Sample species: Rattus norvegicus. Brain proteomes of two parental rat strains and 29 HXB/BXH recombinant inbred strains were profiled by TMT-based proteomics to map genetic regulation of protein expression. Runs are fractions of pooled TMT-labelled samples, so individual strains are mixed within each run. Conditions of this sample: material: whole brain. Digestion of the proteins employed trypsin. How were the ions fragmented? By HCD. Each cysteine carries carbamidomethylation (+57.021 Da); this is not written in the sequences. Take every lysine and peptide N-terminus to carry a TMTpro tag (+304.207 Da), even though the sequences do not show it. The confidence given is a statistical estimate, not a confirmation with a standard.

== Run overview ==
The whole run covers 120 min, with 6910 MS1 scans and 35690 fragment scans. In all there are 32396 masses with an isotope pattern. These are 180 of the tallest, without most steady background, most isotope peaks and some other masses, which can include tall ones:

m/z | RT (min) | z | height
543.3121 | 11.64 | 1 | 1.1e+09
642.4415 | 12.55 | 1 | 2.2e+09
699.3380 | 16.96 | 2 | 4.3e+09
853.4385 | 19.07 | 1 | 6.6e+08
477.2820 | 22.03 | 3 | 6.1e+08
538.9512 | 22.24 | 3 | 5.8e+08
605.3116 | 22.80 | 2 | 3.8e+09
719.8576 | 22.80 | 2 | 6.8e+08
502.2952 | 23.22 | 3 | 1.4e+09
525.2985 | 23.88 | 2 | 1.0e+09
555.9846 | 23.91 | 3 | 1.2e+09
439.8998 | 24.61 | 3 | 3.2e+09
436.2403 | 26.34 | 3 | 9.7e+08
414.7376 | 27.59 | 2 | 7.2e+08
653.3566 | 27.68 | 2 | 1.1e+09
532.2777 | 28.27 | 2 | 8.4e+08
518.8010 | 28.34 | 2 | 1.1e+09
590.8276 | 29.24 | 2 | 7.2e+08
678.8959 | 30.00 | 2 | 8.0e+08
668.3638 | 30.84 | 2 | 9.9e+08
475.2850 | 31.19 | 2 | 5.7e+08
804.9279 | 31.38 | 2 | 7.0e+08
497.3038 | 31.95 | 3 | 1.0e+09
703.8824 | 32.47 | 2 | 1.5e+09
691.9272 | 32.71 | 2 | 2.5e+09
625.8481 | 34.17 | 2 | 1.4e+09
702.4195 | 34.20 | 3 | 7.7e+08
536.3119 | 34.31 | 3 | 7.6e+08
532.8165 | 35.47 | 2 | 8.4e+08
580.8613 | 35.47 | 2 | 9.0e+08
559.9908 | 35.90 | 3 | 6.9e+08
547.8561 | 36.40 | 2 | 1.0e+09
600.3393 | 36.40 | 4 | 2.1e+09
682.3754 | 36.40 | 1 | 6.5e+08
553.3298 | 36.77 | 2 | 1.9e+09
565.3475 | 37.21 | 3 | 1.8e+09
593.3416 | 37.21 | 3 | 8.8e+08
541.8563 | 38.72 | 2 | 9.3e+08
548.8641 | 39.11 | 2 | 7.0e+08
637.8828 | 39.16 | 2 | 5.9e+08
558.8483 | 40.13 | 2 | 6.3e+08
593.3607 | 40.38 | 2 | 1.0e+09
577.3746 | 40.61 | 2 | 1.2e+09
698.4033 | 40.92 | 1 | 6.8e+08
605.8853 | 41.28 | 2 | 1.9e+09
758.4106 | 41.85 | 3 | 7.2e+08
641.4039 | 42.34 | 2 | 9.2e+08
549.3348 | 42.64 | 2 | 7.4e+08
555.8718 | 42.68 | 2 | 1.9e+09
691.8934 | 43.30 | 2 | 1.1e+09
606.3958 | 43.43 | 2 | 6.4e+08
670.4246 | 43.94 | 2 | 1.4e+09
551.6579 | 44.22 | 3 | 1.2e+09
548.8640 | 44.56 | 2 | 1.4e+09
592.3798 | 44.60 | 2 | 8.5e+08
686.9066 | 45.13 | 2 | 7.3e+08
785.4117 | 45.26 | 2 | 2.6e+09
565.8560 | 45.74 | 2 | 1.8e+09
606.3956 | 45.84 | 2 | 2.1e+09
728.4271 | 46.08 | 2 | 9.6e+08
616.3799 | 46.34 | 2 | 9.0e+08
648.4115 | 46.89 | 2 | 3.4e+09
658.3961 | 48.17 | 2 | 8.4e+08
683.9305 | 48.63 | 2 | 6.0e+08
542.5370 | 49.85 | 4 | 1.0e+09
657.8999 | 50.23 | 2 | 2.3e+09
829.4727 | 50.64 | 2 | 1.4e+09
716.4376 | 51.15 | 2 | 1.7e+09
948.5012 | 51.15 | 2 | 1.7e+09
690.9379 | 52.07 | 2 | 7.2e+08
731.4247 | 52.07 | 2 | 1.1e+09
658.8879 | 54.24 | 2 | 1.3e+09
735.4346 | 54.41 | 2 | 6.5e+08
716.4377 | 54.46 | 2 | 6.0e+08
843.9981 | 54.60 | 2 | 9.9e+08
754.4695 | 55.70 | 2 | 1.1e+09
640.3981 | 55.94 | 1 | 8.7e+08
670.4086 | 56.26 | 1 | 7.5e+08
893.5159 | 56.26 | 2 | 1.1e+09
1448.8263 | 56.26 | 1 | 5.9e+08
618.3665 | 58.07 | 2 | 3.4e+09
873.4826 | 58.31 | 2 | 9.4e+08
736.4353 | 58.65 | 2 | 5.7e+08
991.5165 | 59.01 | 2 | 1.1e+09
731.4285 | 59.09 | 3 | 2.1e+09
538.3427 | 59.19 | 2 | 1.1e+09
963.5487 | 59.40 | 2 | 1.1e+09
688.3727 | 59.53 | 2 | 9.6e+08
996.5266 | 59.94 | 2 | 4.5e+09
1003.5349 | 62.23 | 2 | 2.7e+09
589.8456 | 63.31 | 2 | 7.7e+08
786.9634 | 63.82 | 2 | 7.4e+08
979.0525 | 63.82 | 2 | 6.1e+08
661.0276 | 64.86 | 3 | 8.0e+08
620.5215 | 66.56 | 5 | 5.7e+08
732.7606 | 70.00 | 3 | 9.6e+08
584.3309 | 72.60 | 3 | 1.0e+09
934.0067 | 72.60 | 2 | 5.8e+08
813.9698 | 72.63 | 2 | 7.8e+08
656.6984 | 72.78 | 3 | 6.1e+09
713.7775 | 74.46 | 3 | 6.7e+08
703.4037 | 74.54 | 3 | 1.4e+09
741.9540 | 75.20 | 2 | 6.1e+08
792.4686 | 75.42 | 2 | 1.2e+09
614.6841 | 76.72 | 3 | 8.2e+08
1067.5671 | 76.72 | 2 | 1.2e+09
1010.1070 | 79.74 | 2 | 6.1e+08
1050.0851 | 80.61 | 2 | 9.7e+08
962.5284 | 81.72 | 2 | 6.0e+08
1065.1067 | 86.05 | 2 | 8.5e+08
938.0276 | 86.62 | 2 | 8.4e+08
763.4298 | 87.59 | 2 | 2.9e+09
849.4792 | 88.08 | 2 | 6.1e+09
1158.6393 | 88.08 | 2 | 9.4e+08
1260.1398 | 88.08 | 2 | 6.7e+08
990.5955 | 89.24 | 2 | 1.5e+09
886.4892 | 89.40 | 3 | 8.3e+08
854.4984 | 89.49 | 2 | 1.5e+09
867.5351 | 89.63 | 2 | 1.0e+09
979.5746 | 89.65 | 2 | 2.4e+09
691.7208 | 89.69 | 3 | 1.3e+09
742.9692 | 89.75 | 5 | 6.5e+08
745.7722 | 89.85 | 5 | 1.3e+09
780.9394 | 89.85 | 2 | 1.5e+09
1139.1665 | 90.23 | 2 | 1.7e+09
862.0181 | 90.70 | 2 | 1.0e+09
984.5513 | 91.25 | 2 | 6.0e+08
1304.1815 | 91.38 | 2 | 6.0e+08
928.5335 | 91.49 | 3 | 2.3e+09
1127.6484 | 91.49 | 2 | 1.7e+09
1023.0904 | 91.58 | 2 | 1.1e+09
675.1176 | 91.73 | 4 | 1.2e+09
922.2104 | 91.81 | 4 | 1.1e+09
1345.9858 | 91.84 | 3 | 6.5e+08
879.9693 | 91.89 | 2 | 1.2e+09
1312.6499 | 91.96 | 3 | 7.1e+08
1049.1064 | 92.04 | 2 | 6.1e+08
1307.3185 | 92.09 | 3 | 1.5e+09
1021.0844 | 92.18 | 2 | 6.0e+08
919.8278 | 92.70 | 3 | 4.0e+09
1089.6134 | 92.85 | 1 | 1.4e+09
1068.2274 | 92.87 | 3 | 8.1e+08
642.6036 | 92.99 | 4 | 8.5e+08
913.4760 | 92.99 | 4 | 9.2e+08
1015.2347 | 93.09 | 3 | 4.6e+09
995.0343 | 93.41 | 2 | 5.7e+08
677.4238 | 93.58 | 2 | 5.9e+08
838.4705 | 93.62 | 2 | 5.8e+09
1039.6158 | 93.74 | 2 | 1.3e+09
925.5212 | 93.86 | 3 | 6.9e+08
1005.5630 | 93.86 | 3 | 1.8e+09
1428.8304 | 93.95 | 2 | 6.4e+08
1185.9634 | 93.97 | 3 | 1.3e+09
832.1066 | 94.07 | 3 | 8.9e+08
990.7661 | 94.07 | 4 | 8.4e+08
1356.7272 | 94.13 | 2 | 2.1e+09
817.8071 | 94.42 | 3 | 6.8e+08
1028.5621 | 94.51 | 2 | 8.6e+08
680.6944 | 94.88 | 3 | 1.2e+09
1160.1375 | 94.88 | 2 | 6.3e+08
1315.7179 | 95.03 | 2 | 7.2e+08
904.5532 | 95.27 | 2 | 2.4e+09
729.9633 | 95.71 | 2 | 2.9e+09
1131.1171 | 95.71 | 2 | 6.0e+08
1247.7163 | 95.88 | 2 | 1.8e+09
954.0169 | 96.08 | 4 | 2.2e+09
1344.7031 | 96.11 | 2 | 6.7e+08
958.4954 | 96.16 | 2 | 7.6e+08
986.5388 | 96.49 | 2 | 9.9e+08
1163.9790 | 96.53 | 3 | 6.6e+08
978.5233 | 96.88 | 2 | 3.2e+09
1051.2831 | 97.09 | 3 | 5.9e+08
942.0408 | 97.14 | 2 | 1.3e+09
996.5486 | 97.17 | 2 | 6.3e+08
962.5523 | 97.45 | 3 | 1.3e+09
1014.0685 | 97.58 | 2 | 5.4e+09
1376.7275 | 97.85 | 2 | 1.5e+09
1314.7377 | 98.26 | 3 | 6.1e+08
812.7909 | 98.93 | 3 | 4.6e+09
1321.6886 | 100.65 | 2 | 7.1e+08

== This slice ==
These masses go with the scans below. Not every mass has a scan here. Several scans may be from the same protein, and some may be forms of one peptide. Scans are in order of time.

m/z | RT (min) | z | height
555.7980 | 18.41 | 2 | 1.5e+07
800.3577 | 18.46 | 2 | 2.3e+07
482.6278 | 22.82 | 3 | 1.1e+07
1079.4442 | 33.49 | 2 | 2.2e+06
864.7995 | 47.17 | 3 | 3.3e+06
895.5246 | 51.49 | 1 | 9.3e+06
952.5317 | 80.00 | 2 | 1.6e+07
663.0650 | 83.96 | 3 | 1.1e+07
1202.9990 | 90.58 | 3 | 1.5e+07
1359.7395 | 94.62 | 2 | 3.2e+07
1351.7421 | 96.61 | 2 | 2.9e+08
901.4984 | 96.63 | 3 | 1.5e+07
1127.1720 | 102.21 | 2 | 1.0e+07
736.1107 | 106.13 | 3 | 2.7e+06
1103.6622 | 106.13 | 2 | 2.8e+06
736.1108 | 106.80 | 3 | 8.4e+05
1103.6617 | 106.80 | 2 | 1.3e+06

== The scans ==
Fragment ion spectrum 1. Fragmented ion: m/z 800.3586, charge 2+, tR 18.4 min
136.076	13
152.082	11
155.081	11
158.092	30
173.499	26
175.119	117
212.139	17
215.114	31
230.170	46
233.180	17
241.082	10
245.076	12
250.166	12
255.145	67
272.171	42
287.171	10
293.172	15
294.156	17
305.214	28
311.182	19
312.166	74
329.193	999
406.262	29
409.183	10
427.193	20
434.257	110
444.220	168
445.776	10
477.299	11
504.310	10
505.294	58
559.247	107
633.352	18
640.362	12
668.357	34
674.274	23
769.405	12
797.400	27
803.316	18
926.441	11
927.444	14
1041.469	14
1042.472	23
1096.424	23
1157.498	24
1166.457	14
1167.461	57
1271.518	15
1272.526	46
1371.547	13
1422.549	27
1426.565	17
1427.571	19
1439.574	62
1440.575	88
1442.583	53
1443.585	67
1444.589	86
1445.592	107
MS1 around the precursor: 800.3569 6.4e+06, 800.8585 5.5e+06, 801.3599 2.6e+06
Plausible peptides:
* EAYEEDDDGPR: 99%
Marked peaks:
136.076	13	imm Y
152.082	11	none
155.081	11	internal GP
158.092	30	y1-NH3
173.499	26	none
175.119	117	y1
212.139	17	none
215.114	31	none
230.170	46	none
233.180	17	none
241.082	10	none
245.076	12	internal ED
250.166	12	none
255.145	67	y2-NH3
272.171	42	y2
287.171	10	none
293.172	15	none
294.156	17	none
305.214	28	intact tag
311.182	19	y3-H2O
312.166	74	y3-NH3
329.193	999	y3
406.262	29	a1
409.183	10	none
427.193	20	y4-NH3
434.257	110	b1
444.220	168	y4
445.776	10	none
477.299	11	a2
504.310	10	none
505.294	58	b2
559.247	107	y5
633.352	18	none
640.362	12	a3
668.357	34	b3
674.274	23	y6
769.405	12	a4
797.400	27	b4
803.316	18	y7
926.441	11	b5
927.444	14	none
1041.469	14	b6
1042.472	23	none
1096.424	23	none
1157.498	24	none
1166.457	14	y10
1167.461	57	none
1271.518	15	b8
1272.526	46	none
1371.547	13	none
1422.549	27	none
1426.565	17	none
1427.571	19	none
1439.574	62	none
1440.575	88	none
1442.583	53	none
1443.585	67	none
1444.589	86	none
1445.592	107	none

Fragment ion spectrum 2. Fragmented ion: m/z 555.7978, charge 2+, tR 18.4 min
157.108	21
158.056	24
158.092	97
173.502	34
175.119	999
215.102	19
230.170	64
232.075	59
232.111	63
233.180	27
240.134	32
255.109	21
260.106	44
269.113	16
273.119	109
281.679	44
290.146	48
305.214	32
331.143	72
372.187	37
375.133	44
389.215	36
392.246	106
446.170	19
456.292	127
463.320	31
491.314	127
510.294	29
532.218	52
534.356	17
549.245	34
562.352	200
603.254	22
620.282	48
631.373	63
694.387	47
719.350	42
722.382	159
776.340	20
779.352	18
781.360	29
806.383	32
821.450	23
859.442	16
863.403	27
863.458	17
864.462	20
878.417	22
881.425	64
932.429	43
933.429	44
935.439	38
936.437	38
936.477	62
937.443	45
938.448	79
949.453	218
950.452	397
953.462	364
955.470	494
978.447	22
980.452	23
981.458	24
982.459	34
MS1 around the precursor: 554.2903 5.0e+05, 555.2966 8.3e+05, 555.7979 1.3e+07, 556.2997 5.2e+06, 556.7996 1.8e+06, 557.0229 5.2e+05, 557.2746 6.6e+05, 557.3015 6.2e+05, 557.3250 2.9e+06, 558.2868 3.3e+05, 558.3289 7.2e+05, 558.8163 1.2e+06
Plausible peptides:
* SVACVDR: 99%
Marked peaks:
157.108	21	y1-H2O
158.056	24	none
158.092	97	y1-NH3
173.502	34	none
175.119	999	y1
215.102	19	internal VD
230.170	64	none
232.075	59	internal AC
232.111	63	internal CV-CO
233.180	27	none
240.134	32	none
255.109	21	none
260.106	44	internal CV
269.113	16	none
273.119	109	y2-NH3
281.679	44	none
290.146	48	y2
305.214	32	intact tag
331.143	72	internal VAC
372.187	37	y3-NH3
375.133	44	internal CVD
389.215	36	y3
392.246	106	b1
446.170	19	internal ACVD
456.292	127	none
463.320	31	a2
491.314	127	b2
510.294	29	none
532.218	52	y4-NH3
534.356	17	a3
549.245	34	y4
562.352	200	b3
603.254	22	y5-NH3
620.282	48	y5
631.373	63	none
694.387	47	a4
719.350	42	y6
722.382	159	b4
776.340	20	none
779.352	18	none
781.360	29	none
806.383	32	none
821.450	23	b5
859.442	16	none
863.403	27	none
863.458	17	none
864.462	20	none
878.417	22	none
881.425	64	none
932.429	43	none
933.429	44	none
935.439	38	none
936.437	38	none
936.477	62	b6
937.443	45	none
938.448	79	none
949.453	218	none
950.452	397	none
953.462	364	none
955.470	494	none
978.447	22	none
980.452	23	none
981.458	24	none
982.459	34	none

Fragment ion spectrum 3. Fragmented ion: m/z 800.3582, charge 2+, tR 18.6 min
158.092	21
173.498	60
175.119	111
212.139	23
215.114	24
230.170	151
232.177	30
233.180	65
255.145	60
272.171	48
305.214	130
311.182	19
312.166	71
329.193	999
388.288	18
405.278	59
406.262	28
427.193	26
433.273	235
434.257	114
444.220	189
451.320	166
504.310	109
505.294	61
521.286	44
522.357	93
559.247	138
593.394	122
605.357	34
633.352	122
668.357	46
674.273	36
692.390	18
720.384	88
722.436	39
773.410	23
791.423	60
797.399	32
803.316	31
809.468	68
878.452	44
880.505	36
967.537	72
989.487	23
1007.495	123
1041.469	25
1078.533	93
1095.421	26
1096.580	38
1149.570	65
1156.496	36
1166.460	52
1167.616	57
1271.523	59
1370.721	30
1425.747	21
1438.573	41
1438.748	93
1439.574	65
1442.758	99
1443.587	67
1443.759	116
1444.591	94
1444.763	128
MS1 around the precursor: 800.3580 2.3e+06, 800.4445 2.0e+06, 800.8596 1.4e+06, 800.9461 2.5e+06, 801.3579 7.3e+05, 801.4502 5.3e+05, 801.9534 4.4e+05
Same precursor as scan 1 and at about the same time. Shared peaks include that scan's y1, y2, y3, y4, y5, y6, y7 and y10.
Plausible peptides:
* EAYEEDDDGPR: 99%
Marked peaks:
158.092	21	y1-NH3
173.498	60	none
175.119	111	y1
212.139	23	none
215.114	24	none
230.170	151	none
232.177	30	none
233.180	65	none
255.145	60	y2-NH3
272.171	48	y2
305.214	130	intact tag
311.182	19	y3-H2O
312.166	71	y3-NH3
329.193	999	y3
388.288	18	none
405.278	59	none
406.262	28	a1
427.193	26	y4-NH3
433.273	235	none
434.257	114	b1
444.220	189	y4
451.320	166	none
504.310	109	none
505.294	61	b2
521.286	44	none
522.357	93	none
559.247	138	y5
593.394	122	none
605.357	34	none
633.352	122	none
668.357	46	b3
674.273	36	y6
692.390	18	none
720.384	88	none
722.436	39	none
773.410	23	none
791.423	60	none
797.399	32	b4
803.316	31	y7
809.468	68	none
878.452	44	none
880.505	36	none
967.537	72	none
989.487	23	none
1007.495	123	none
1041.469	25	b6
1078.533	93	none
1095.421	26	y9
1096.580	38	none
1149.570	65	none
1156.496	36	b7
1166.460	52	y10
1167.616	57	none
1271.523	59	b8
1370.721	30	none
1425.747	21	none
1438.573	41	none
1438.748	93	none
1439.574	65	none
1442.758	99	none
1443.587	67	none
1443.759	116	none
1444.591	94	none
1444.763	128	none
Likely interfering peptide: QAESASEAAK, 2+, precursor 800.44. Ions: y1 451.320, b2 504.310, y2 522.357, y3 593.394, b3 633.352, b4 720.384, y4 722.436, b5 791.423, y5 809.468, b6 878.452, y6 880.505, y7 967.537, b7 1007.495, b8 1078.533, y8 1096.580, b9 1149.570, y9 1167.616

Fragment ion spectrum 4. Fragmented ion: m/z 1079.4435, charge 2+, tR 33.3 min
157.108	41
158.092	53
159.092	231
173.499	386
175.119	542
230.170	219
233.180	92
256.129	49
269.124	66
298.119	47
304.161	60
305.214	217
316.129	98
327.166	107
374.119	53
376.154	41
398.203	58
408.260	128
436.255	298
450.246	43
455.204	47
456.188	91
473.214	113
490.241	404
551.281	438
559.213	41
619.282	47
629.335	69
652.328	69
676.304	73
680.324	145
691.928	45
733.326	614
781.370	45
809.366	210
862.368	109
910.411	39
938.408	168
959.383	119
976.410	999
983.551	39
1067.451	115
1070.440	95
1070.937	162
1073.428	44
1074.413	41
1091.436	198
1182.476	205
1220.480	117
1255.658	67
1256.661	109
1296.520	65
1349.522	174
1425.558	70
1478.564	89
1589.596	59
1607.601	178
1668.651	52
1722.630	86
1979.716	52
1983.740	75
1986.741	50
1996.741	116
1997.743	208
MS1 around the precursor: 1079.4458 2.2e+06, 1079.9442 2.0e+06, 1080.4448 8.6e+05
Plausible peptides:
* MDEEEEDNEGGEWER: 99%
Marked peaks:
157.108	41	y1-H2O
158.092	53	y1-NH3
159.092	231	imm W
173.499	386	none
175.119	542	y1
230.170	219	none
233.180	92	none
256.129	49	none
269.124	66	none
298.119	47	internal EW-H2O
304.161	60	y2
305.214	217	intact tag
316.129	98	internal EW
327.166	107	none
374.119	53	internal DEE
376.154	41	none
398.203	58	none
408.260	128	a1
436.255	298	b1
450.246	43	none
455.204	47	none
456.188	91	none
473.214	113	y3-NH3
490.241	404	y3
551.281	438	b2
559.213	41	none
619.282	47	y4
629.335	69	none
652.328	69	a3
676.304	73	y5
680.324	145	b3
691.928	45	none
733.326	614	y6
781.370	45	a4
809.366	210	b4
862.368	109	y7
910.411	39	a5
938.408	168	b5
959.383	119	y8-NH3
976.410	999	y8
983.551	39	none
1067.451	115	b6
1070.440	95	parent-H2O(2+)
1070.937	162	parent-NH3(2+)
1073.428	44	y9-H2O
1074.413	41	y9-NH3
1091.436	198	y9
1182.476	205	b7
1220.480	117	y10
1255.658	67	none
1256.661	109	none
1296.520	65	b8
1349.522	174	y11
1425.558	70	b9
1478.564	89	y12
1589.596	59	y13-H2O
1607.601	178	y13
1668.651	52	b12
1722.630	86	y14
1979.716	52	none
1983.740	75	none
1986.741	50	none
1996.741	116	none
1997.743	208	none

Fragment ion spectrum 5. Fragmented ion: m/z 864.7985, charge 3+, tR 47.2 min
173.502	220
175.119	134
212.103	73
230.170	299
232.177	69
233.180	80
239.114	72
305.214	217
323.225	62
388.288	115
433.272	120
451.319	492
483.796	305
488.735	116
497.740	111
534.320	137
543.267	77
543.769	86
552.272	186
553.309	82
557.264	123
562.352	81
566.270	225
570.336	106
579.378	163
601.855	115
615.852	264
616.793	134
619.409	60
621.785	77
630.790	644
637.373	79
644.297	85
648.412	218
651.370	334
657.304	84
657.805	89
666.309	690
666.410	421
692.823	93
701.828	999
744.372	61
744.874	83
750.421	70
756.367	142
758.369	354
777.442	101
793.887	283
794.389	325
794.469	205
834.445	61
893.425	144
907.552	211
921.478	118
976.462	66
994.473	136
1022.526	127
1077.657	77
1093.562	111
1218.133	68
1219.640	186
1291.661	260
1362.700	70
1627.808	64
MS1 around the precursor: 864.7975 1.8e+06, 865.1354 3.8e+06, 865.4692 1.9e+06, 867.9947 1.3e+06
Plausible peptides:
* QYCHTHEAALAVIQSQK: 99%
Marked peaks:
173.502	220	none
175.119	134	none
212.103	73	none
230.170	299	none
232.177	69	none
233.180	80	none
239.114	72	internal HT
305.214	217	intact tag
323.225	62	none
388.288	115	none
433.272	120	b1
451.319	492	y1
483.796	305	none
488.735	116	b5-H2O(2+)
497.740	111	b5(2+)
534.320	137	none
543.267	77	none
543.769	86	none
552.272	186	none
553.309	82	none
557.264	123	b6-H2O(2+)
562.352	81	y2-NH3
566.270	225	b6(2+)
570.336	106	none
579.378	163	y2
601.855	115	none
615.852	264	none
616.793	134	none
619.409	60	none
621.785	77	b7-H2O(2+)
630.790	644	b7(2+)
637.373	79	none
644.297	85	none
648.412	218	none
651.370	334	none
657.304	84	b8-H2O(2+)
657.805	89	b8-H2O(2+) M+1
666.309	690	b8(2+)
666.410	421	y3
692.823	93	b9-H2O(2+)
701.828	999	b9(2+)
744.372	61	none
744.874	83	none
750.421	70	none
756.367	142	b3
758.369	354	b10(2+)
777.442	101	y4-NH3
793.887	283	b11(2+)
794.389	325	b11(2+) M+1
794.469	205	y4
834.445	61	none
893.425	144	b4
907.552	211	y5
921.478	118	none
976.462	66	b5-H2O
994.473	136	b5
1022.526	127	none
1077.657	77	y7
1093.562	111	none
1218.133	68	none
1219.640	186	none
1291.661	260	none
1362.700	70	none
1627.808	64	none

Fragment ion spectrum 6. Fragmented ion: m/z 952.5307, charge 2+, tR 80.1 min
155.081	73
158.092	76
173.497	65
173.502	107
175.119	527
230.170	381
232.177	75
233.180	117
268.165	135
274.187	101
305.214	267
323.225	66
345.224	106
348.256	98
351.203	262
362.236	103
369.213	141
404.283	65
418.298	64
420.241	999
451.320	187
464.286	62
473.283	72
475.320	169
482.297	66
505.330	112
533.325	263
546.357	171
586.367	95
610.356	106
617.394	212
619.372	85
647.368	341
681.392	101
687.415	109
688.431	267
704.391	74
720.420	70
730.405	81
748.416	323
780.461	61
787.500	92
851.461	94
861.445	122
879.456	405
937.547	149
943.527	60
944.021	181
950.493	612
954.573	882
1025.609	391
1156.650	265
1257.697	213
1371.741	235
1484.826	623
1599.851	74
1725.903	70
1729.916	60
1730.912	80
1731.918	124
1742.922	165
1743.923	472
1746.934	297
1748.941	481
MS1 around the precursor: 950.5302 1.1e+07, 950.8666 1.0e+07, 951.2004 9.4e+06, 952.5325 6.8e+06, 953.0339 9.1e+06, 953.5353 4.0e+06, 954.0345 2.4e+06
Plausible peptides:
* DLNTMAPGLTIQAVR: 99%
Marked peaks:
155.081	73	internal PG
158.092	76	y1-NH3
173.497	65	none
173.502	107	none
175.119	527	y1
230.170	381	none
232.177	75	none
233.180	117	none
268.165	135	internal PGL
274.187	101	y2
305.214	267	intact tag
323.225	66	none
345.224	106	y3
348.256	98	none
351.203	262	none
362.236	103	none
369.213	141	internal PGLT
404.283	65	none
418.298	64	none
420.241	999	b1
451.320	187	none
464.286	62	none
473.283	72	y4
475.320	169	none
482.297	66	internal PGLTI
505.330	112	a2
533.325	263	b2
546.357	171	none
586.367	95	y5
610.356	106	internal PGLTIQ
617.394	212	none
619.372	85	a3
647.368	341	b3
681.392	101	none
687.415	109	y6
688.431	267	none
704.391	74	none
720.420	70	a4
730.405	81	b4-H2O
748.416	323	b4
780.461	61	none
787.500	92	none
851.461	94	a5
861.445	122	b5-H2O
879.456	405	b5
937.547	149	y9-NH3
943.527	60	parent-H2O(2+)
944.021	181	parent-NH3(2+)
950.493	612	b6
954.573	882	y9
1025.609	391	y10
1156.650	265	y11
1257.697	213	y12
1371.741	235	y13
1484.826	623	y14
1599.851	74	none
1725.903	70	none
1729.916	60	none
1730.912	80	none
1731.918	124	none
1742.922	165	none
1743.923	472	none
1746.934	297	none
1748.941	481	none

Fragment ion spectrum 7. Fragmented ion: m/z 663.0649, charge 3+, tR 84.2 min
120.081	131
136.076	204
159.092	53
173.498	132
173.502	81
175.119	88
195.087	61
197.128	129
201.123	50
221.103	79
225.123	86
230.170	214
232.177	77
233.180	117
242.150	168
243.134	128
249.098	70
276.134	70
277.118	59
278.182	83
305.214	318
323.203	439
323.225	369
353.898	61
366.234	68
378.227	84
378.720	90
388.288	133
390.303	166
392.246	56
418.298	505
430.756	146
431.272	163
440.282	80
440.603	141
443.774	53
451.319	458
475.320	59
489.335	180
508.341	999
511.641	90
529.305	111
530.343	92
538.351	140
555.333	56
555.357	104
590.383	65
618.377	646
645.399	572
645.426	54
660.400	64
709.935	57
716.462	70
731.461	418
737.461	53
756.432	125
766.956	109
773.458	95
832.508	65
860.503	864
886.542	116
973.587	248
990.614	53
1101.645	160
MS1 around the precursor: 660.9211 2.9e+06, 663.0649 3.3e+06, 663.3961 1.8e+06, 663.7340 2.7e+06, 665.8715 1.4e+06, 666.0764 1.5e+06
Plausible peptides:
* IAELELQLQHGK: 99%
Marked peaks:
120.081	131	none
136.076	204	none
159.092	53	none
173.498	132	none
173.502	81	none
175.119	88	none
195.087	61	internal HG
197.128	129	none
201.123	50	none
221.103	79	none
225.123	86	internal EL-H2O
230.170	214	none
232.177	77	none
233.180	117	none
242.150	168	internal LQ
243.134	128	internal EL
249.098	70	none
276.134	70	none
277.118	59	none
278.182	83	none
305.214	318	intact tag
323.203	439	y3(2+)
323.225	369	none
353.898	61	none
366.234	68	none
378.227	84	none
378.720	90	y4-NH3(2+)
388.288	133	none
390.303	166	a1
392.246	56	none
418.298	505	b1
430.756	146	none
431.272	163	none
440.282	80	none
440.603	141	none
443.774	53	y5(2+)
451.319	458	y1
475.320	59	none
489.335	180	b2
508.341	999	y2
511.641	90	none
529.305	111	none
530.343	92	none
538.351	140	none
555.333	56	none
555.357	104	none
590.383	65	a3
618.377	646	b3
645.399	572	y3
645.426	54	none
660.400	64	none
709.935	57	none
716.462	70	none
731.461	418	b4
737.461	53	none
756.432	125	y4-NH3
766.956	109	none
773.458	95	y4
832.508	65	a5
860.503	864	b5
886.542	116	y5
973.587	248	b6
990.614	53	none
1101.645	160	b7

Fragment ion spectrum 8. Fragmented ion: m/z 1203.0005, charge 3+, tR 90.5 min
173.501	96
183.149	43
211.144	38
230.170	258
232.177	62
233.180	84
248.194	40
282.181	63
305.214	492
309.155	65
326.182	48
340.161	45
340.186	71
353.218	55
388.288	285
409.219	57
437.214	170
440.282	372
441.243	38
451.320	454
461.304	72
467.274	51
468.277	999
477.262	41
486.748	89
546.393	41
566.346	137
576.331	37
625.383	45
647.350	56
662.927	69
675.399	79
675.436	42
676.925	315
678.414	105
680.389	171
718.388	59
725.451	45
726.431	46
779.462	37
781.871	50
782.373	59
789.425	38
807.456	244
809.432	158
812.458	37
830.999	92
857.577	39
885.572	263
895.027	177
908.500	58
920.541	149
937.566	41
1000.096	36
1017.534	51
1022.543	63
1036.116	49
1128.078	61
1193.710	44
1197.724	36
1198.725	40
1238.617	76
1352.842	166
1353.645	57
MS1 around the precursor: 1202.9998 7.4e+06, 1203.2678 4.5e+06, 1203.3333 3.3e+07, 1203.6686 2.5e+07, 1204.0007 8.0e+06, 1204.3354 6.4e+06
Plausible peptides:
* YPLEIKPPNQPLAAIDSENVENDK: 99%
Marked peaks:
173.501	96	none
183.149	43	internal PL-CO
211.144	38	internal PL
230.170	258	none
232.177	62	none
233.180	84	none
248.194	40	none
282.181	63	internal PLA
305.214	492	intact tag
309.155	65	internal PPN
326.182	48	none
340.161	45	internal PNQ
340.186	71	internal PLE
353.218	55	internal PLAA
388.288	285	none
409.219	57	none
437.214	170	internal PPNQ
440.282	372	a1
441.243	38	none
451.320	454	y1
461.304	72	none
467.274	51	none
468.277	999	b1
477.262	41	none
486.748	89	none
546.393	41	internal IK
566.346	137	y2
576.331	37	none
625.383	45	none
647.350	56	internal PPNQPL
662.927	69	none
675.399	79	none
675.436	42	internal EIK
676.925	315	b6(2+)
678.414	105	b3
680.389	171	y3
718.388	59	none
725.451	45	b7(2+)
726.431	46	none
779.462	37	a4
781.871	50	none
782.373	59	none
789.425	38	none
807.456	244	b4
809.432	158	y4
812.458	37	none
830.999	92	b9(2+)
857.577	39	none
885.572	263	internal PLEIK
895.027	177	b10(2+)
908.500	58	y5
920.541	149	b5
937.566	41	none
1000.096	36	b12(2+)
1017.534	51	none
1022.543	63	y6
1036.116	49	none
1128.078	61	y18(2+)
1193.710	44	none
1197.724	36	none
1198.725	40	none
1238.617	76	y8
1352.842	166	b6
1353.645	57	y9

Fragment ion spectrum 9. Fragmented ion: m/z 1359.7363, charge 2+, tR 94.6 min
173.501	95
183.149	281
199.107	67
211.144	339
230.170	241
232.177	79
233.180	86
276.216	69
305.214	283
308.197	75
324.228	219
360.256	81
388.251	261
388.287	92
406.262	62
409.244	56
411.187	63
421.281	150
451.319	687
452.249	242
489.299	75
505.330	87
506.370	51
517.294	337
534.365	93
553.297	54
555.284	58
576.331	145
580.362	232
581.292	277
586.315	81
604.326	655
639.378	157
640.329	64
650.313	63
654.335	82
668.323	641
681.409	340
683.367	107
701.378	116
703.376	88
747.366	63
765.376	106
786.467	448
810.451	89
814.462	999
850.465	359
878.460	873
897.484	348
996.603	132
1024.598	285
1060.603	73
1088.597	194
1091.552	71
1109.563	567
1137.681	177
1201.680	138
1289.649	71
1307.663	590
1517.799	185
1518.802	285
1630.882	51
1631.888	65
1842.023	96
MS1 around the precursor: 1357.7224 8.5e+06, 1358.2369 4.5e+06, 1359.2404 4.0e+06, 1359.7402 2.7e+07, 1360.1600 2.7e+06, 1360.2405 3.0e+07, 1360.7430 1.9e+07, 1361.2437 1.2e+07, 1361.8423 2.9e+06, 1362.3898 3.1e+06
Plausible peptides:
* M[+15.9949]ESPIPILPLPTPDSETEK: 99%
Marked peaks:
173.501	95	none
183.149	281	internal PI-CO
199.107	67	internal PT
211.144	339	internal PI
230.170	241	none
232.177	79	none
233.180	86	none
276.216	69	none
305.214	283	intact tag
308.197	75	internal PIP
324.228	219	internal IPI
360.256	81	none
388.251	261	none
388.287	92	none
406.262	62	none
409.244	56	internal PLPT
411.187	63	internal PTPD
421.281	150	internal PIPI
451.319	687	y1
452.249	242	b1
489.299	75	none
505.330	87	none
506.370	51	none
517.294	337	b2-CH4SO
534.365	93	internal PIPIL
553.297	54	a2
555.284	58	none
576.331	145	none
580.362	232	y2
581.292	277	b2
586.315	81	none
604.326	655	b3-CH4SO
639.378	157	none
640.329	64	a3
650.313	63	b3-H2O
654.335	82	y9(2+)
668.323	641	b3
681.409	340	y3
683.367	107	none
701.378	116	b4-CH4SO
703.376	88	none
747.366	63	b4-H2O
765.376	106	b4
786.467	448	none
810.451	89	y4
814.462	999	b5-CH4SO
850.465	359	a5
878.460	873	b5
897.484	348	y5
996.603	132	none
1024.598	285	b7-CH4SO
1060.603	73	a7
1088.597	194	b7
1091.552	71	y7-H2O
1109.563	567	y7
1137.681	177	b8-CH4SO
1201.680	138	b8
1289.649	71	y9-H2O
1307.663	590	y9
1517.799	185	y11
1518.802	285	y11 M+1
1630.882	51	y12
1631.888	65	y12 M+1
1842.023	96	none

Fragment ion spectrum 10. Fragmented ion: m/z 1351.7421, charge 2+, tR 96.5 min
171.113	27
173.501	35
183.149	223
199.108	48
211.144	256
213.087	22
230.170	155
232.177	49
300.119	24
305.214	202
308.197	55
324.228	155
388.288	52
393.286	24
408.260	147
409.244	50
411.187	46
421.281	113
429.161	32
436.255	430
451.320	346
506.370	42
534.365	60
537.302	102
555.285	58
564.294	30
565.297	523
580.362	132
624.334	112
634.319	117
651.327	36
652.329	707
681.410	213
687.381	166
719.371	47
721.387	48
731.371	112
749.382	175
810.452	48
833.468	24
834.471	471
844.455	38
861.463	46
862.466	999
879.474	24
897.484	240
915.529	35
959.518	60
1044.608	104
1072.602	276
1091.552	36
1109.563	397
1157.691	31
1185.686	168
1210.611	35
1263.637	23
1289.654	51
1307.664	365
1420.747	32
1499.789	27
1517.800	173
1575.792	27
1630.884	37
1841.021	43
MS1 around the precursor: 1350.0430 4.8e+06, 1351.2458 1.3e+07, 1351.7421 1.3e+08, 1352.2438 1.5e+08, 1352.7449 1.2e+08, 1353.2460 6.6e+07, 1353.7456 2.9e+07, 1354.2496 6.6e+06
Compared with scan 9, this peptide measures about 15.99 Da lighter. Shared peaks include scan 9's y2, y3, y4, y5, y7, y9, y11 and y12. Moved by the same mass: scan 9's b1 to 436.255, b2 to 565.297, b3 to 652.329, b4 to 749.382, b5 to 862.466.
Plausible peptides:
* MESPIPILPLPTPDSETEK: 99%
Marked peaks:
171.113	27	internal PT-CO
173.501	35	none
183.149	223	internal PI-CO
199.108	48	internal PT
211.144	256	internal PI
213.087	22	internal PD
230.170	155	none
232.177	49	none
300.119	24	internal PDS
305.214	202	intact tag
308.197	55	internal PIP
324.228	155	internal IPI
388.288	52	none
393.286	24	none
408.260	147	a1
409.244	50	internal PLPT
411.187	46	internal PTPD
421.281	113	internal PIPI
429.161	32	internal PDSE
436.255	430	b1
451.320	346	y1
506.370	42	none
534.365	60	internal PIPIL
537.302	102	a2
555.285	58	none
564.294	30	none
565.297	523	b2
580.362	132	y2
624.334	112	a3
634.319	117	b3-H2O
651.327	36	none
652.329	707	b3
681.410	213	y3
687.381	166	none
719.371	47	none
721.387	48	a4
731.371	112	b4-H2O
749.382	175	b4
810.452	48	y4
833.468	24	none
834.471	471	a5
844.455	38	b5-H2O
861.463	46	none
862.466	999	b5
879.474	24	y5-H2O
897.484	240	y5
915.529	35	none
959.518	60	b6
1044.608	104	a7
1072.602	276	b7
1091.552	36	y7-H2O
1109.563	397	y7
1157.691	31	a8
1185.686	168	b8
1210.611	35	y8
1263.637	23	none
1289.654	51	y9-H2O
1307.664	365	y9
1420.747	32	y10
1499.789	27	y11-H2O
1517.800	173	y11
1575.792	27	none
1630.884	37	y12
1841.021	43	y14

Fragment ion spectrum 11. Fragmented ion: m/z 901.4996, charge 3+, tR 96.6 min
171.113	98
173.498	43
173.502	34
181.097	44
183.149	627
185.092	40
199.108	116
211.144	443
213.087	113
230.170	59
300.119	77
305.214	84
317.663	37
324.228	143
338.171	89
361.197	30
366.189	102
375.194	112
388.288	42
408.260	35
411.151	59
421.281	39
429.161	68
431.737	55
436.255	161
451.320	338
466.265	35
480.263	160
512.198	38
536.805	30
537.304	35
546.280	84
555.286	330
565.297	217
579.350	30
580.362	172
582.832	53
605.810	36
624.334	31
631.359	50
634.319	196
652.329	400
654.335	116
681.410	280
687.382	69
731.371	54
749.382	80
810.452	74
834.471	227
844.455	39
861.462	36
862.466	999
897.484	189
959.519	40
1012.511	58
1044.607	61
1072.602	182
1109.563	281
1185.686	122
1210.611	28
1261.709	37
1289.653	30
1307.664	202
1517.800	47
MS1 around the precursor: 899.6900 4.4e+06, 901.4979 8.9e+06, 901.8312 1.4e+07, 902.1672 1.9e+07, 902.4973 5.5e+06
The same neutral mass as scan 10, at another charge and at about the same time. Shared peaks include scan 10's y2, y3, y4, y5, y7, y8, y9 and y11.
Plausible peptides:
* MESPIPILPLPTPDSETEK: 99%
Marked peaks:
171.113	98	internal PT-CO
173.498	43	none
173.502	34	none
181.097	44	internal PT-H2O
183.149	627	internal PI-CO
185.092	40	internal SP
199.108	116	internal PT
211.144	443	internal PI
213.087	113	internal PD
230.170	59	none
300.119	77	internal PDS
305.214	84	intact tag
317.663	37	none
324.228	143	internal IPI
338.171	89	none
361.197	30	none
366.189	102	none
375.194	112	none
388.288	42	none
408.260	35	a1
411.151	59	none
421.281	39	internal PIPI
429.161	68	internal PDSE
431.737	55	none
436.255	161	b1
451.320	338	y1
466.265	35	none
480.263	160	none
512.198	38	none
536.805	30	none
537.304	35	a2
546.280	84	y7-H2O(2+)
555.286	330	y7(2+)
565.297	217	b2
579.350	30	none
580.362	172	y2
582.832	53	none
605.810	36	y8(2+)
624.334	31	a3
631.359	50	none
634.319	196	b3-H2O
652.329	400	b3
654.335	116	y9(2+)
681.410	280	y3
687.382	69	none
731.371	54	b4-H2O
749.382	80	b4
810.452	74	y4
834.471	227	a5
844.455	39	b5-H2O
861.462	36	none
862.466	999	b5
897.484	189	y5
959.519	40	b6
1012.511	58	y6
1044.607	61	a7
1072.602	182	b7
1109.563	281	y7
1185.686	122	b8
1210.611	28	y8
1261.709	37	none
1289.653	30	y9-H2O
1307.664	202	y9
1517.800	47	y11

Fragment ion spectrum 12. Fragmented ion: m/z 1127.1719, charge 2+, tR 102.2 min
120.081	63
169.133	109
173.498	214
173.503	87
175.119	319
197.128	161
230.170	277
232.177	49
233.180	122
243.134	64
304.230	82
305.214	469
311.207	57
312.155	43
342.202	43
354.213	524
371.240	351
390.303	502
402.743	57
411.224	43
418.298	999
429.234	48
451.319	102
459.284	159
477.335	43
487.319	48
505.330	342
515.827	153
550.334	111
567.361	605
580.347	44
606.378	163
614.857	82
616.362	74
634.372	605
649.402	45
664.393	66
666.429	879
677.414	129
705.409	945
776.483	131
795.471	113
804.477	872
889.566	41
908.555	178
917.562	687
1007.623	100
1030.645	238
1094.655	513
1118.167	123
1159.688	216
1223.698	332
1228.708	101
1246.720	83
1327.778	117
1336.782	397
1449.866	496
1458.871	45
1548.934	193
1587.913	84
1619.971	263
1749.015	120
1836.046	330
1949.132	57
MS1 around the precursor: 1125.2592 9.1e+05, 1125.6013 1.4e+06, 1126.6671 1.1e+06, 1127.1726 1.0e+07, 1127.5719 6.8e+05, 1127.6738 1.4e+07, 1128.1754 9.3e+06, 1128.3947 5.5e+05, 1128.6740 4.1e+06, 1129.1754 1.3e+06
Plausible peptides:
* LSEAVLLESVLEVPVPVR: 99%
Marked peaks:
120.081	63	none
169.133	109	internal VP-CO
173.498	214	none
173.503	87	none
175.119	319	y1
197.128	161	internal VP
230.170	277	none
232.177	49	none
233.180	122	none
243.134	64	internal LE
304.230	82	none
305.214	469	intact tag
311.207	57	none
312.155	43	none
342.202	43	internal VLE
354.213	524	y3-NH3
371.240	351	y3
390.303	502	a1
402.743	57	none
411.224	43	none
418.298	999	b1
429.234	48	internal LESV
451.319	102	none
459.284	159	none
477.335	43	a2
487.319	48	b2-H2O
505.330	342	b2
515.827	153	none
550.334	111	y5-NH3
567.361	605	y5
580.347	44	none
606.378	163	a3
614.857	82	none
616.362	74	b3-H2O
634.372	605	b3
649.402	45	y6-NH3
664.393	66	none
666.429	879	y6
677.414	129	a4
705.409	945	b4
776.483	131	a5
795.471	113	y7
804.477	872	b5
889.566	41	a6
908.555	178	y8
917.562	687	b6
1007.623	100	y9
1030.645	238	b7
1094.655	513	y10
1118.167	123	parent-H2O(2+)
1159.688	216	b8
1223.698	332	y11
1228.708	101	b9-H2O
1246.720	83	b9
1327.778	117	b10-H2O
1336.782	397	y12
1449.866	496	y13
1458.871	45	b11
1548.934	193	y14
1587.913	84	b12
1619.971	263	y15
1749.015	120	y16
1836.046	330	y17
1949.132	57	none

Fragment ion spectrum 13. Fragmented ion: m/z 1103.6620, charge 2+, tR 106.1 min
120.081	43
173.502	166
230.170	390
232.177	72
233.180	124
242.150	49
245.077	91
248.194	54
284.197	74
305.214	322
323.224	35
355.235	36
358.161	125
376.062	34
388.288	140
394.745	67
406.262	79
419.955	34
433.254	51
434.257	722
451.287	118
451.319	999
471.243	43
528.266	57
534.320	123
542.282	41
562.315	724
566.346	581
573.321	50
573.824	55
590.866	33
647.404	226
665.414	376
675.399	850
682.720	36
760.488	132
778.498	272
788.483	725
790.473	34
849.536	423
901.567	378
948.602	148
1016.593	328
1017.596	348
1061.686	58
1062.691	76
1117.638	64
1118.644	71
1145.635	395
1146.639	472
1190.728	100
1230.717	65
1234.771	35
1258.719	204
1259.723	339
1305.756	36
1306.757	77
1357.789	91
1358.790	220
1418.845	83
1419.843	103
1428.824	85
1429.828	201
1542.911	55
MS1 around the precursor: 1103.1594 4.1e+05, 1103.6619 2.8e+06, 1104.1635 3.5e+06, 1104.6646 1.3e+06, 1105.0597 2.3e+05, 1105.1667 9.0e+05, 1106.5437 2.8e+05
Plausible peptides:
* EQLLLDELVALVDK: 99%
Marked peaks:
120.081	43	none
173.502	166	none
230.170	390	none
232.177	72	none
233.180	124	none
242.150	49	internal QL
245.077	91	internal DE
248.194	54	none
284.197	74	internal LVA
305.214	322	intact tag
323.224	35	none
355.235	36	internal QLL
358.161	125	internal LDE
376.062	34	none
388.288	140	none
394.745	67	none
406.262	79	a1
419.955	34	none
433.254	51	none
434.257	722	b1
451.287	118	none
451.319	999	y1
471.243	43	internal LLDE
528.266	57	none
534.320	123	a2
542.282	41	none
562.315	724	b2
566.346	581	y2
573.321	50	none
573.824	55	none
590.866	33	none
647.404	226	a3
665.414	376	y3
675.399	850	b3
682.720	36	none
760.488	132	y4-H2O
778.498	272	y4
788.483	725	b4
790.473	34	none
849.536	423	y5
901.567	378	b5
948.602	148	y6
1016.593	328	b6
1017.596	348	b6 M+1
1061.686	58	y7
1062.691	76	y7 M+1
1117.638	64	a7
1118.644	71	a7 M+1
1145.635	395	b7
1146.639	472	b7 M+1
1190.728	100	y8
1230.717	65	a8
1234.771	35	none
1258.719	204	b8
1259.723	339	none
1305.756	36	y9
1306.757	77	none
1357.789	91	b9
1358.790	220	none
1418.845	83	y10
1419.843	103	y10 M+1
1428.824	85	b10
1429.828	201	none
1542.911	55	none

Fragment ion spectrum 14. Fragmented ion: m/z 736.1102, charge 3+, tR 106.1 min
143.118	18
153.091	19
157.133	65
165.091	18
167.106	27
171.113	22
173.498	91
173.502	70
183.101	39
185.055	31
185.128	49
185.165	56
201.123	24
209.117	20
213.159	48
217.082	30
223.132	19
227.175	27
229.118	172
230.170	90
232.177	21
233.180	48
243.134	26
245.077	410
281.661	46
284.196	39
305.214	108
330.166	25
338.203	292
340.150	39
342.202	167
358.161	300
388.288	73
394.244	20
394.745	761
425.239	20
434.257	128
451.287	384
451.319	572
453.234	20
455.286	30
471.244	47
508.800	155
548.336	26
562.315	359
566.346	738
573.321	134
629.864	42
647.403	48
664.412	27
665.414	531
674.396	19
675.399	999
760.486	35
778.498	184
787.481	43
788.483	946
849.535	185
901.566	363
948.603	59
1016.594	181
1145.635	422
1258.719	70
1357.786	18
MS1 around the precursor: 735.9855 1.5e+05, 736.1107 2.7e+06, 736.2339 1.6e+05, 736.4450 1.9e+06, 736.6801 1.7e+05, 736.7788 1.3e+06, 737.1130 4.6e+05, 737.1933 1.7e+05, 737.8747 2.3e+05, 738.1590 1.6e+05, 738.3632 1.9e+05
Same neutral mass as scan 13, in a different charge state and at about the same time. Shared peaks include that scan's b8, b9, y1, y2, y3, y4, y5 and y6.
Plausible peptides:
* EQLLLDELVALVDK: 99%
Marked peaks:
143.118	18	internal VA-CO
153.091	19	none
157.133	65	internal AL-CO
165.091	18	none
167.106	27	none
171.113	22	internal VA
173.498	91	none
173.502	70	none
183.101	39	none
185.055	31	none
185.128	49	internal AL
185.165	56	internal LV-CO
201.123	24	internal LD-CO
209.117	20	none
213.159	48	internal LV
217.082	30	internal DE-CO
223.132	19	none
227.175	27	internal LL
229.118	172	internal LD
230.170	90	none
232.177	21	none
233.180	48	none
243.134	26	internal EL
245.077	410	internal DE
281.661	46	none
284.196	39	internal LVA
305.214	108	intact tag
330.166	25	none
338.203	292	none
340.150	39	internal LDE-H2O
342.202	167	internal LLD
358.161	300	internal LDE
388.288	73	none
394.244	20	none
394.745	761	none
425.239	20	none
434.257	128	b1
451.287	384	none
451.319	572	y1
453.234	20	none
455.286	30	internal LLLD
471.244	47	internal LLDE
508.800	155	none
548.336	26	y2-H2O
562.315	359	b2
566.346	738	y2
573.321	134	none
629.864	42	none
647.403	48	a3
664.412	27	none
665.414	531	y3
674.396	19	none
675.399	999	b3
760.486	35	y4-H2O
778.498	184	y4
787.481	43	none
788.483	946	b4
849.535	185	y5
901.566	363	b5
948.603	59	y6
1016.594	181	b6
1145.635	422	b7
1258.719	70	b8
1357.786	18	b9

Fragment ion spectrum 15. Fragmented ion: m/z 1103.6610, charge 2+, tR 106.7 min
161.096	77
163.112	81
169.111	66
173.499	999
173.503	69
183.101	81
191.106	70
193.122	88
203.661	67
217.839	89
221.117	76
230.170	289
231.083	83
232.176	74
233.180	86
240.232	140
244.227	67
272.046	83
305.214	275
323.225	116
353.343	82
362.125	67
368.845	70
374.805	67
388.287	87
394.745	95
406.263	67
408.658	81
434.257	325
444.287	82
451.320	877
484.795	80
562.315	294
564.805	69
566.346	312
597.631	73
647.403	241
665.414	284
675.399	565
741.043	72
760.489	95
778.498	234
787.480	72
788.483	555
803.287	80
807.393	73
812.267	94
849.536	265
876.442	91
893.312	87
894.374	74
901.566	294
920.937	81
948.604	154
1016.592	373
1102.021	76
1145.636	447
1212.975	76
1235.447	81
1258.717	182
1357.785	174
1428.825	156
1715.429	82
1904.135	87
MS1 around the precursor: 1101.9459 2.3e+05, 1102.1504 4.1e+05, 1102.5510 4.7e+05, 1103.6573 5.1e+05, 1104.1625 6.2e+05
Same neutral mass as scan 14, at another charge. Recurring here: that scan's b8, b9, y1, y2, y3, y4, y5 and y6.
Plausible peptides:
* EQLLLDELVALVDK: 99%
Marked peaks:
161.096	77	none
163.112	81	none
169.111	66	none
173.499	999	none
173.503	69	none
183.101	81	none
191.106	70	none
193.122	88	none
203.661	67	none
217.839	89	none
221.117	76	none
230.170	289	none
231.083	83	none
232.176	74	none
233.180	86	none
240.232	140	none
244.227	67	none
272.046	83	none
305.214	275	intact tag
323.225	116	none
353.343	82	none
362.125	67	none
368.845	70	none
374.805	67	none
388.287	87	none
394.745	95	none
406.263	67	a1
408.658	81	none
434.257	325	b1
444.287	82	none
451.320	877	y1
484.795	80	none
562.315	294	b2
564.805	69	none
566.346	312	y2
597.631	73	none
647.403	241	a3
665.414	284	y3
675.399	565	b3
741.043	72	none
760.489	95	y4-H2O
778.498	234	y4
787.480	72	none
788.483	555	b4
803.287	80	none
807.393	73	none
812.267	94	none
849.536	265	y5
876.442	91	none
893.312	87	none
894.374	74	none
901.566	294	b5
920.937	81	none
948.604	154	y6
1016.592	373	b6
1102.021	76	none
1145.636	447	b7
1212.975	76	none
1235.447	81	none
1258.717	182	b8
1357.785	174	b9
1428.825	156	b10
1715.429	82	none
1904.135	87	none

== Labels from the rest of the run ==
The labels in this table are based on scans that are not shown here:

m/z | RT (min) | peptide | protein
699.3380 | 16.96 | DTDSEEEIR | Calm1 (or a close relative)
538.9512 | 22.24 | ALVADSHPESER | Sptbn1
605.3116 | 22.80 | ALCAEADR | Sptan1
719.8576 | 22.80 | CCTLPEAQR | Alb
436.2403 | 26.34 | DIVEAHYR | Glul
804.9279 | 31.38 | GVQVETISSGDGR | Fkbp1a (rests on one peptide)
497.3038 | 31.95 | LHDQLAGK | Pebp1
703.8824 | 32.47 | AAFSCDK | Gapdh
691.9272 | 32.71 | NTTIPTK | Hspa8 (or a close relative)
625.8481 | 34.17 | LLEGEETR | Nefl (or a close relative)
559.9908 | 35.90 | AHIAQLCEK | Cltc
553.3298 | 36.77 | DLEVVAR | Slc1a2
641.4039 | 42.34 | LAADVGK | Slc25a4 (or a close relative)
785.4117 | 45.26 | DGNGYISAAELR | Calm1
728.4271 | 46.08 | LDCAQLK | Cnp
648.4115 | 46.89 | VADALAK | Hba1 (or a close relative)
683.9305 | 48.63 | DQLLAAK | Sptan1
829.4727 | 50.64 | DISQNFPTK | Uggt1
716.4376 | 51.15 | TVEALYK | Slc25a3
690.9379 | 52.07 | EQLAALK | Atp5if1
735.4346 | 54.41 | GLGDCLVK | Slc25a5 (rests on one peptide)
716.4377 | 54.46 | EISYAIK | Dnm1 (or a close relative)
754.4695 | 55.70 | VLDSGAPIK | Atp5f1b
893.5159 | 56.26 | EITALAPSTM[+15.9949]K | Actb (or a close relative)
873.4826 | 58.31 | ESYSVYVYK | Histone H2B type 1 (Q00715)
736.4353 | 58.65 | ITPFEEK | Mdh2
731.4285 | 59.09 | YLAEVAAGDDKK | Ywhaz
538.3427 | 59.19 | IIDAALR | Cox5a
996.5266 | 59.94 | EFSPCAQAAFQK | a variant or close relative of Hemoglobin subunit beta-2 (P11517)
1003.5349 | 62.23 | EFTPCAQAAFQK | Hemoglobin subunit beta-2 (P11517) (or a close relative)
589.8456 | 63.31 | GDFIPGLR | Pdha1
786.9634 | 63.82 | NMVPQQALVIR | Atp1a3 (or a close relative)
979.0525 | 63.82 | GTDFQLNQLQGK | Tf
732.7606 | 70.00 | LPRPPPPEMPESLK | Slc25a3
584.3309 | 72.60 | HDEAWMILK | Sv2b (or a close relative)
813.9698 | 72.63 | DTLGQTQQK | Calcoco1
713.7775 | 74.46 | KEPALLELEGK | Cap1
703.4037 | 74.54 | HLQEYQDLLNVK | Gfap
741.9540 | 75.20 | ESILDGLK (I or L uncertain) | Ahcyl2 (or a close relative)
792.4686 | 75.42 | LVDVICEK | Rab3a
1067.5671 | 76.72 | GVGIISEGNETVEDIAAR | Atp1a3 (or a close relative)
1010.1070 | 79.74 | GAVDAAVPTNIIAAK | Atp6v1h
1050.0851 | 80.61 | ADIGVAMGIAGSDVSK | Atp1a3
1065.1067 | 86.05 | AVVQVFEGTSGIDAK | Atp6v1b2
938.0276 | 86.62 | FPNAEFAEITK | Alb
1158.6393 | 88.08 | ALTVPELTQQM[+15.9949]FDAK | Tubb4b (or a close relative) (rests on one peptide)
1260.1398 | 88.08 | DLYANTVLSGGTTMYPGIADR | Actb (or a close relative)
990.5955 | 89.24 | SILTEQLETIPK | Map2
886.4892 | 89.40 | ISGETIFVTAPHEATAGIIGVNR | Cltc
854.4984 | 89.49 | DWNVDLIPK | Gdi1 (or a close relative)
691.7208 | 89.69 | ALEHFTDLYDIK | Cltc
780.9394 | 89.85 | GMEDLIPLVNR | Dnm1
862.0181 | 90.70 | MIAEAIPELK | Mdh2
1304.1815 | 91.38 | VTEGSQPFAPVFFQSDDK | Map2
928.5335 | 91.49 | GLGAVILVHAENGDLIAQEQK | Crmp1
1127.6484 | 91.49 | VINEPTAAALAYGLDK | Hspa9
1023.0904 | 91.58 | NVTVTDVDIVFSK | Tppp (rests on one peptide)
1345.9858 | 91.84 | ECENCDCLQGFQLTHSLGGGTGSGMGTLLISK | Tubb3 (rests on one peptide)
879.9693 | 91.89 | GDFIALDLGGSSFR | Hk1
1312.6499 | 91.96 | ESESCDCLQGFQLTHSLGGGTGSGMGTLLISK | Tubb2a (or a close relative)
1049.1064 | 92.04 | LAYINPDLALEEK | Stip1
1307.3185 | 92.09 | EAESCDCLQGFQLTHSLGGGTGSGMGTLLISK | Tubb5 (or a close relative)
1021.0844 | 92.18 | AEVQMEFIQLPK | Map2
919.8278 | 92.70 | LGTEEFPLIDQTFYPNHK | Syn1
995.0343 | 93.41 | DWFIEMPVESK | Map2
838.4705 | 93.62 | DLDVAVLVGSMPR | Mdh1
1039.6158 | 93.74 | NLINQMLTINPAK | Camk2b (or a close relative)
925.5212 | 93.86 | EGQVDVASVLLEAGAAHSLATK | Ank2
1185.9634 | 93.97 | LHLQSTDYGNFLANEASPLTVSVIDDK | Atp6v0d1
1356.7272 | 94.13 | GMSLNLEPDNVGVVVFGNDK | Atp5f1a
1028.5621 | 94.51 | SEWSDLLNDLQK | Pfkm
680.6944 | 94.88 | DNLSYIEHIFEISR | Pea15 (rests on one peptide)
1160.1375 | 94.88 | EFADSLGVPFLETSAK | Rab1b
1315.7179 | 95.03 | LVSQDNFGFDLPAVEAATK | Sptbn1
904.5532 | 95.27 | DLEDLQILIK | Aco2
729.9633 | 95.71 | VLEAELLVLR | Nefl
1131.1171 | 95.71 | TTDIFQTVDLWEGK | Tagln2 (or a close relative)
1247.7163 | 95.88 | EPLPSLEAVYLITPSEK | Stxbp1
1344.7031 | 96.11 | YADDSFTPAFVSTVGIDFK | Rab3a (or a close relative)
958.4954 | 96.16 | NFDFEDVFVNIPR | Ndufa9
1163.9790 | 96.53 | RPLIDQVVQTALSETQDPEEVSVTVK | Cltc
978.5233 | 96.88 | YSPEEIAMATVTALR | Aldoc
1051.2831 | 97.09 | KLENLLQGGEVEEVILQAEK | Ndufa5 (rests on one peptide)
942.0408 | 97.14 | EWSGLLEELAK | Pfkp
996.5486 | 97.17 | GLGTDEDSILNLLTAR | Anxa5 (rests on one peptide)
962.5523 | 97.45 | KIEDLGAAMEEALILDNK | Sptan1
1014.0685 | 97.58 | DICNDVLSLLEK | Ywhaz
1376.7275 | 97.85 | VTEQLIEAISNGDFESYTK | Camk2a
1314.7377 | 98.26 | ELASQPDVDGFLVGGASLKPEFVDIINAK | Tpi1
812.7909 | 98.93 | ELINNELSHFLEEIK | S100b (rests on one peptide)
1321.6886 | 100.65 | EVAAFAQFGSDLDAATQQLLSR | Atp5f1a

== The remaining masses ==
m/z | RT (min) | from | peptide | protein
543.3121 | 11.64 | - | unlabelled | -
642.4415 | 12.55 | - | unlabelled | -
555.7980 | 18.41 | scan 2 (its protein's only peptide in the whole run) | SVACVDR | Crtac1 (rests on one peptide)
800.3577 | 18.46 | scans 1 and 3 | EAYEEDDDGPR | Dnaja4
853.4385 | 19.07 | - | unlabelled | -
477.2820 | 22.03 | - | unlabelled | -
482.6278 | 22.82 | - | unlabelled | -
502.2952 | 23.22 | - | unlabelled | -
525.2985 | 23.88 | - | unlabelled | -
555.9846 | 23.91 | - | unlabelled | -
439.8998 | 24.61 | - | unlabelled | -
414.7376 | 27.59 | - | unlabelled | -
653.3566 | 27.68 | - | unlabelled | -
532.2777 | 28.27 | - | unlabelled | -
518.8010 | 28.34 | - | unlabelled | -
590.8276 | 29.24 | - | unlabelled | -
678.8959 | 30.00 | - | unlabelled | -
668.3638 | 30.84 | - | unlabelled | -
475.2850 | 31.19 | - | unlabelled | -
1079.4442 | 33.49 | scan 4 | MDEEEEDNEGGEWER | Eif3c
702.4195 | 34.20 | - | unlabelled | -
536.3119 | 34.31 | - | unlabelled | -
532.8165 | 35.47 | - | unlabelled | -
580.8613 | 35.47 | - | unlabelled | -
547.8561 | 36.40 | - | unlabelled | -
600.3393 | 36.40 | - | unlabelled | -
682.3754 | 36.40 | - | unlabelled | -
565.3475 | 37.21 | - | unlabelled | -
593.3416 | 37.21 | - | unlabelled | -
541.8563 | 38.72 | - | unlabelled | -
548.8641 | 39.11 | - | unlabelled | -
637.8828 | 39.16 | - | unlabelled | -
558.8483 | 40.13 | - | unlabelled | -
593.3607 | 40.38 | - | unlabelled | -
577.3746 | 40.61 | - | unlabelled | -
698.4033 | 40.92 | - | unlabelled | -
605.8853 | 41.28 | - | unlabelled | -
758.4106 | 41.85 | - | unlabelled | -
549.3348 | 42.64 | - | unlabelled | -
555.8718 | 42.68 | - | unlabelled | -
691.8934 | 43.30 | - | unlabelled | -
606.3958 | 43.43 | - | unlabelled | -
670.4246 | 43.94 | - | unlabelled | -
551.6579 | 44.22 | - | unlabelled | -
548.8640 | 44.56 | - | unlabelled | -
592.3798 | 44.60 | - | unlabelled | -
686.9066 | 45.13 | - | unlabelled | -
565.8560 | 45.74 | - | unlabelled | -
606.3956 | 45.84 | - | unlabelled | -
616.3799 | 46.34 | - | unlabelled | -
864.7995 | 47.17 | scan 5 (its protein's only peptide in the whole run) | QYCHTHEAALAVIQSQK | Clec2l (rests on one peptide)
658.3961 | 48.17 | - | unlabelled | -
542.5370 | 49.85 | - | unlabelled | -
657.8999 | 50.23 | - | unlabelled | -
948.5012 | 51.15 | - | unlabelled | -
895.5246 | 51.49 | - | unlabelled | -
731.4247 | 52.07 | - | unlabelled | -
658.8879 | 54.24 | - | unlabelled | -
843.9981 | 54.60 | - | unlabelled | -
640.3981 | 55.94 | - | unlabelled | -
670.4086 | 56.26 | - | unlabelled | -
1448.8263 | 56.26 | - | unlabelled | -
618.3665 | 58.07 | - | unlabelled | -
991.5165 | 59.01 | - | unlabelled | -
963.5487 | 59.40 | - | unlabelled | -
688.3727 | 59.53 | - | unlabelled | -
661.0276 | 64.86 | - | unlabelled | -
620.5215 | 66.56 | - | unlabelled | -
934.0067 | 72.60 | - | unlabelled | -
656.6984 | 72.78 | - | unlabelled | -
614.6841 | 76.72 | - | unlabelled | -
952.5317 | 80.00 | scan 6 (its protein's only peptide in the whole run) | DLNTMAPGLTIQAVR | Erlin1 (rests on one peptide)
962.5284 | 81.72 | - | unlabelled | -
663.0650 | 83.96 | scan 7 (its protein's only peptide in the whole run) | IAELELQLQHGK | Focad (rests on one peptide)
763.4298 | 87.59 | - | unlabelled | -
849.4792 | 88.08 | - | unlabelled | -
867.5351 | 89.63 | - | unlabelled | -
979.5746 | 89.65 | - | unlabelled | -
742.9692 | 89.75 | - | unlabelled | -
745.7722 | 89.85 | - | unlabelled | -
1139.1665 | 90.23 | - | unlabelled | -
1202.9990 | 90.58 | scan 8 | YPLEIKPPNQPLAAIDSENVENDK | Rabgef1
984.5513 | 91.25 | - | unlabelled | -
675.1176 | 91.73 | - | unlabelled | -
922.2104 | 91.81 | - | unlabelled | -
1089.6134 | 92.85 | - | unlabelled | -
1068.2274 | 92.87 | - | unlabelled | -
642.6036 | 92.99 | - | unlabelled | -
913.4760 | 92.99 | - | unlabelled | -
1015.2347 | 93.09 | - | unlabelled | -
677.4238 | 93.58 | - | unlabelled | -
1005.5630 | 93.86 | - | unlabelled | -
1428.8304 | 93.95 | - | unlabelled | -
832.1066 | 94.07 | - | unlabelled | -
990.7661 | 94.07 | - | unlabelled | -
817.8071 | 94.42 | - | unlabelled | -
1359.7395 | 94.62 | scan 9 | M[+15.9949]ESPIPILPLPTPDSETEK | Septin5
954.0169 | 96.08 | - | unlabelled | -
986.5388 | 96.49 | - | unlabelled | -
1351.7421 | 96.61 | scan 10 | MESPIPILPLPTPDSETEK | Septin5
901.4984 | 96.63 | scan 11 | MESPIPILPLPTPDSETEK | Septin5
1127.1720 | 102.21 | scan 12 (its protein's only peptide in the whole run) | LSEAVLLESVLEVPVPVR | Slc4a3 (rests on one peptide)
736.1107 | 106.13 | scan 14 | EQLLLDELVALVDK | Ehbp1
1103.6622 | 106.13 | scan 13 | EQLLLDELVALVDK | Ehbp1
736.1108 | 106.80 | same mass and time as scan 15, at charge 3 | EQLLLDELVALVDK | Ehbp1
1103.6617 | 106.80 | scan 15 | EQLLLDELVALVDK | Ehbp1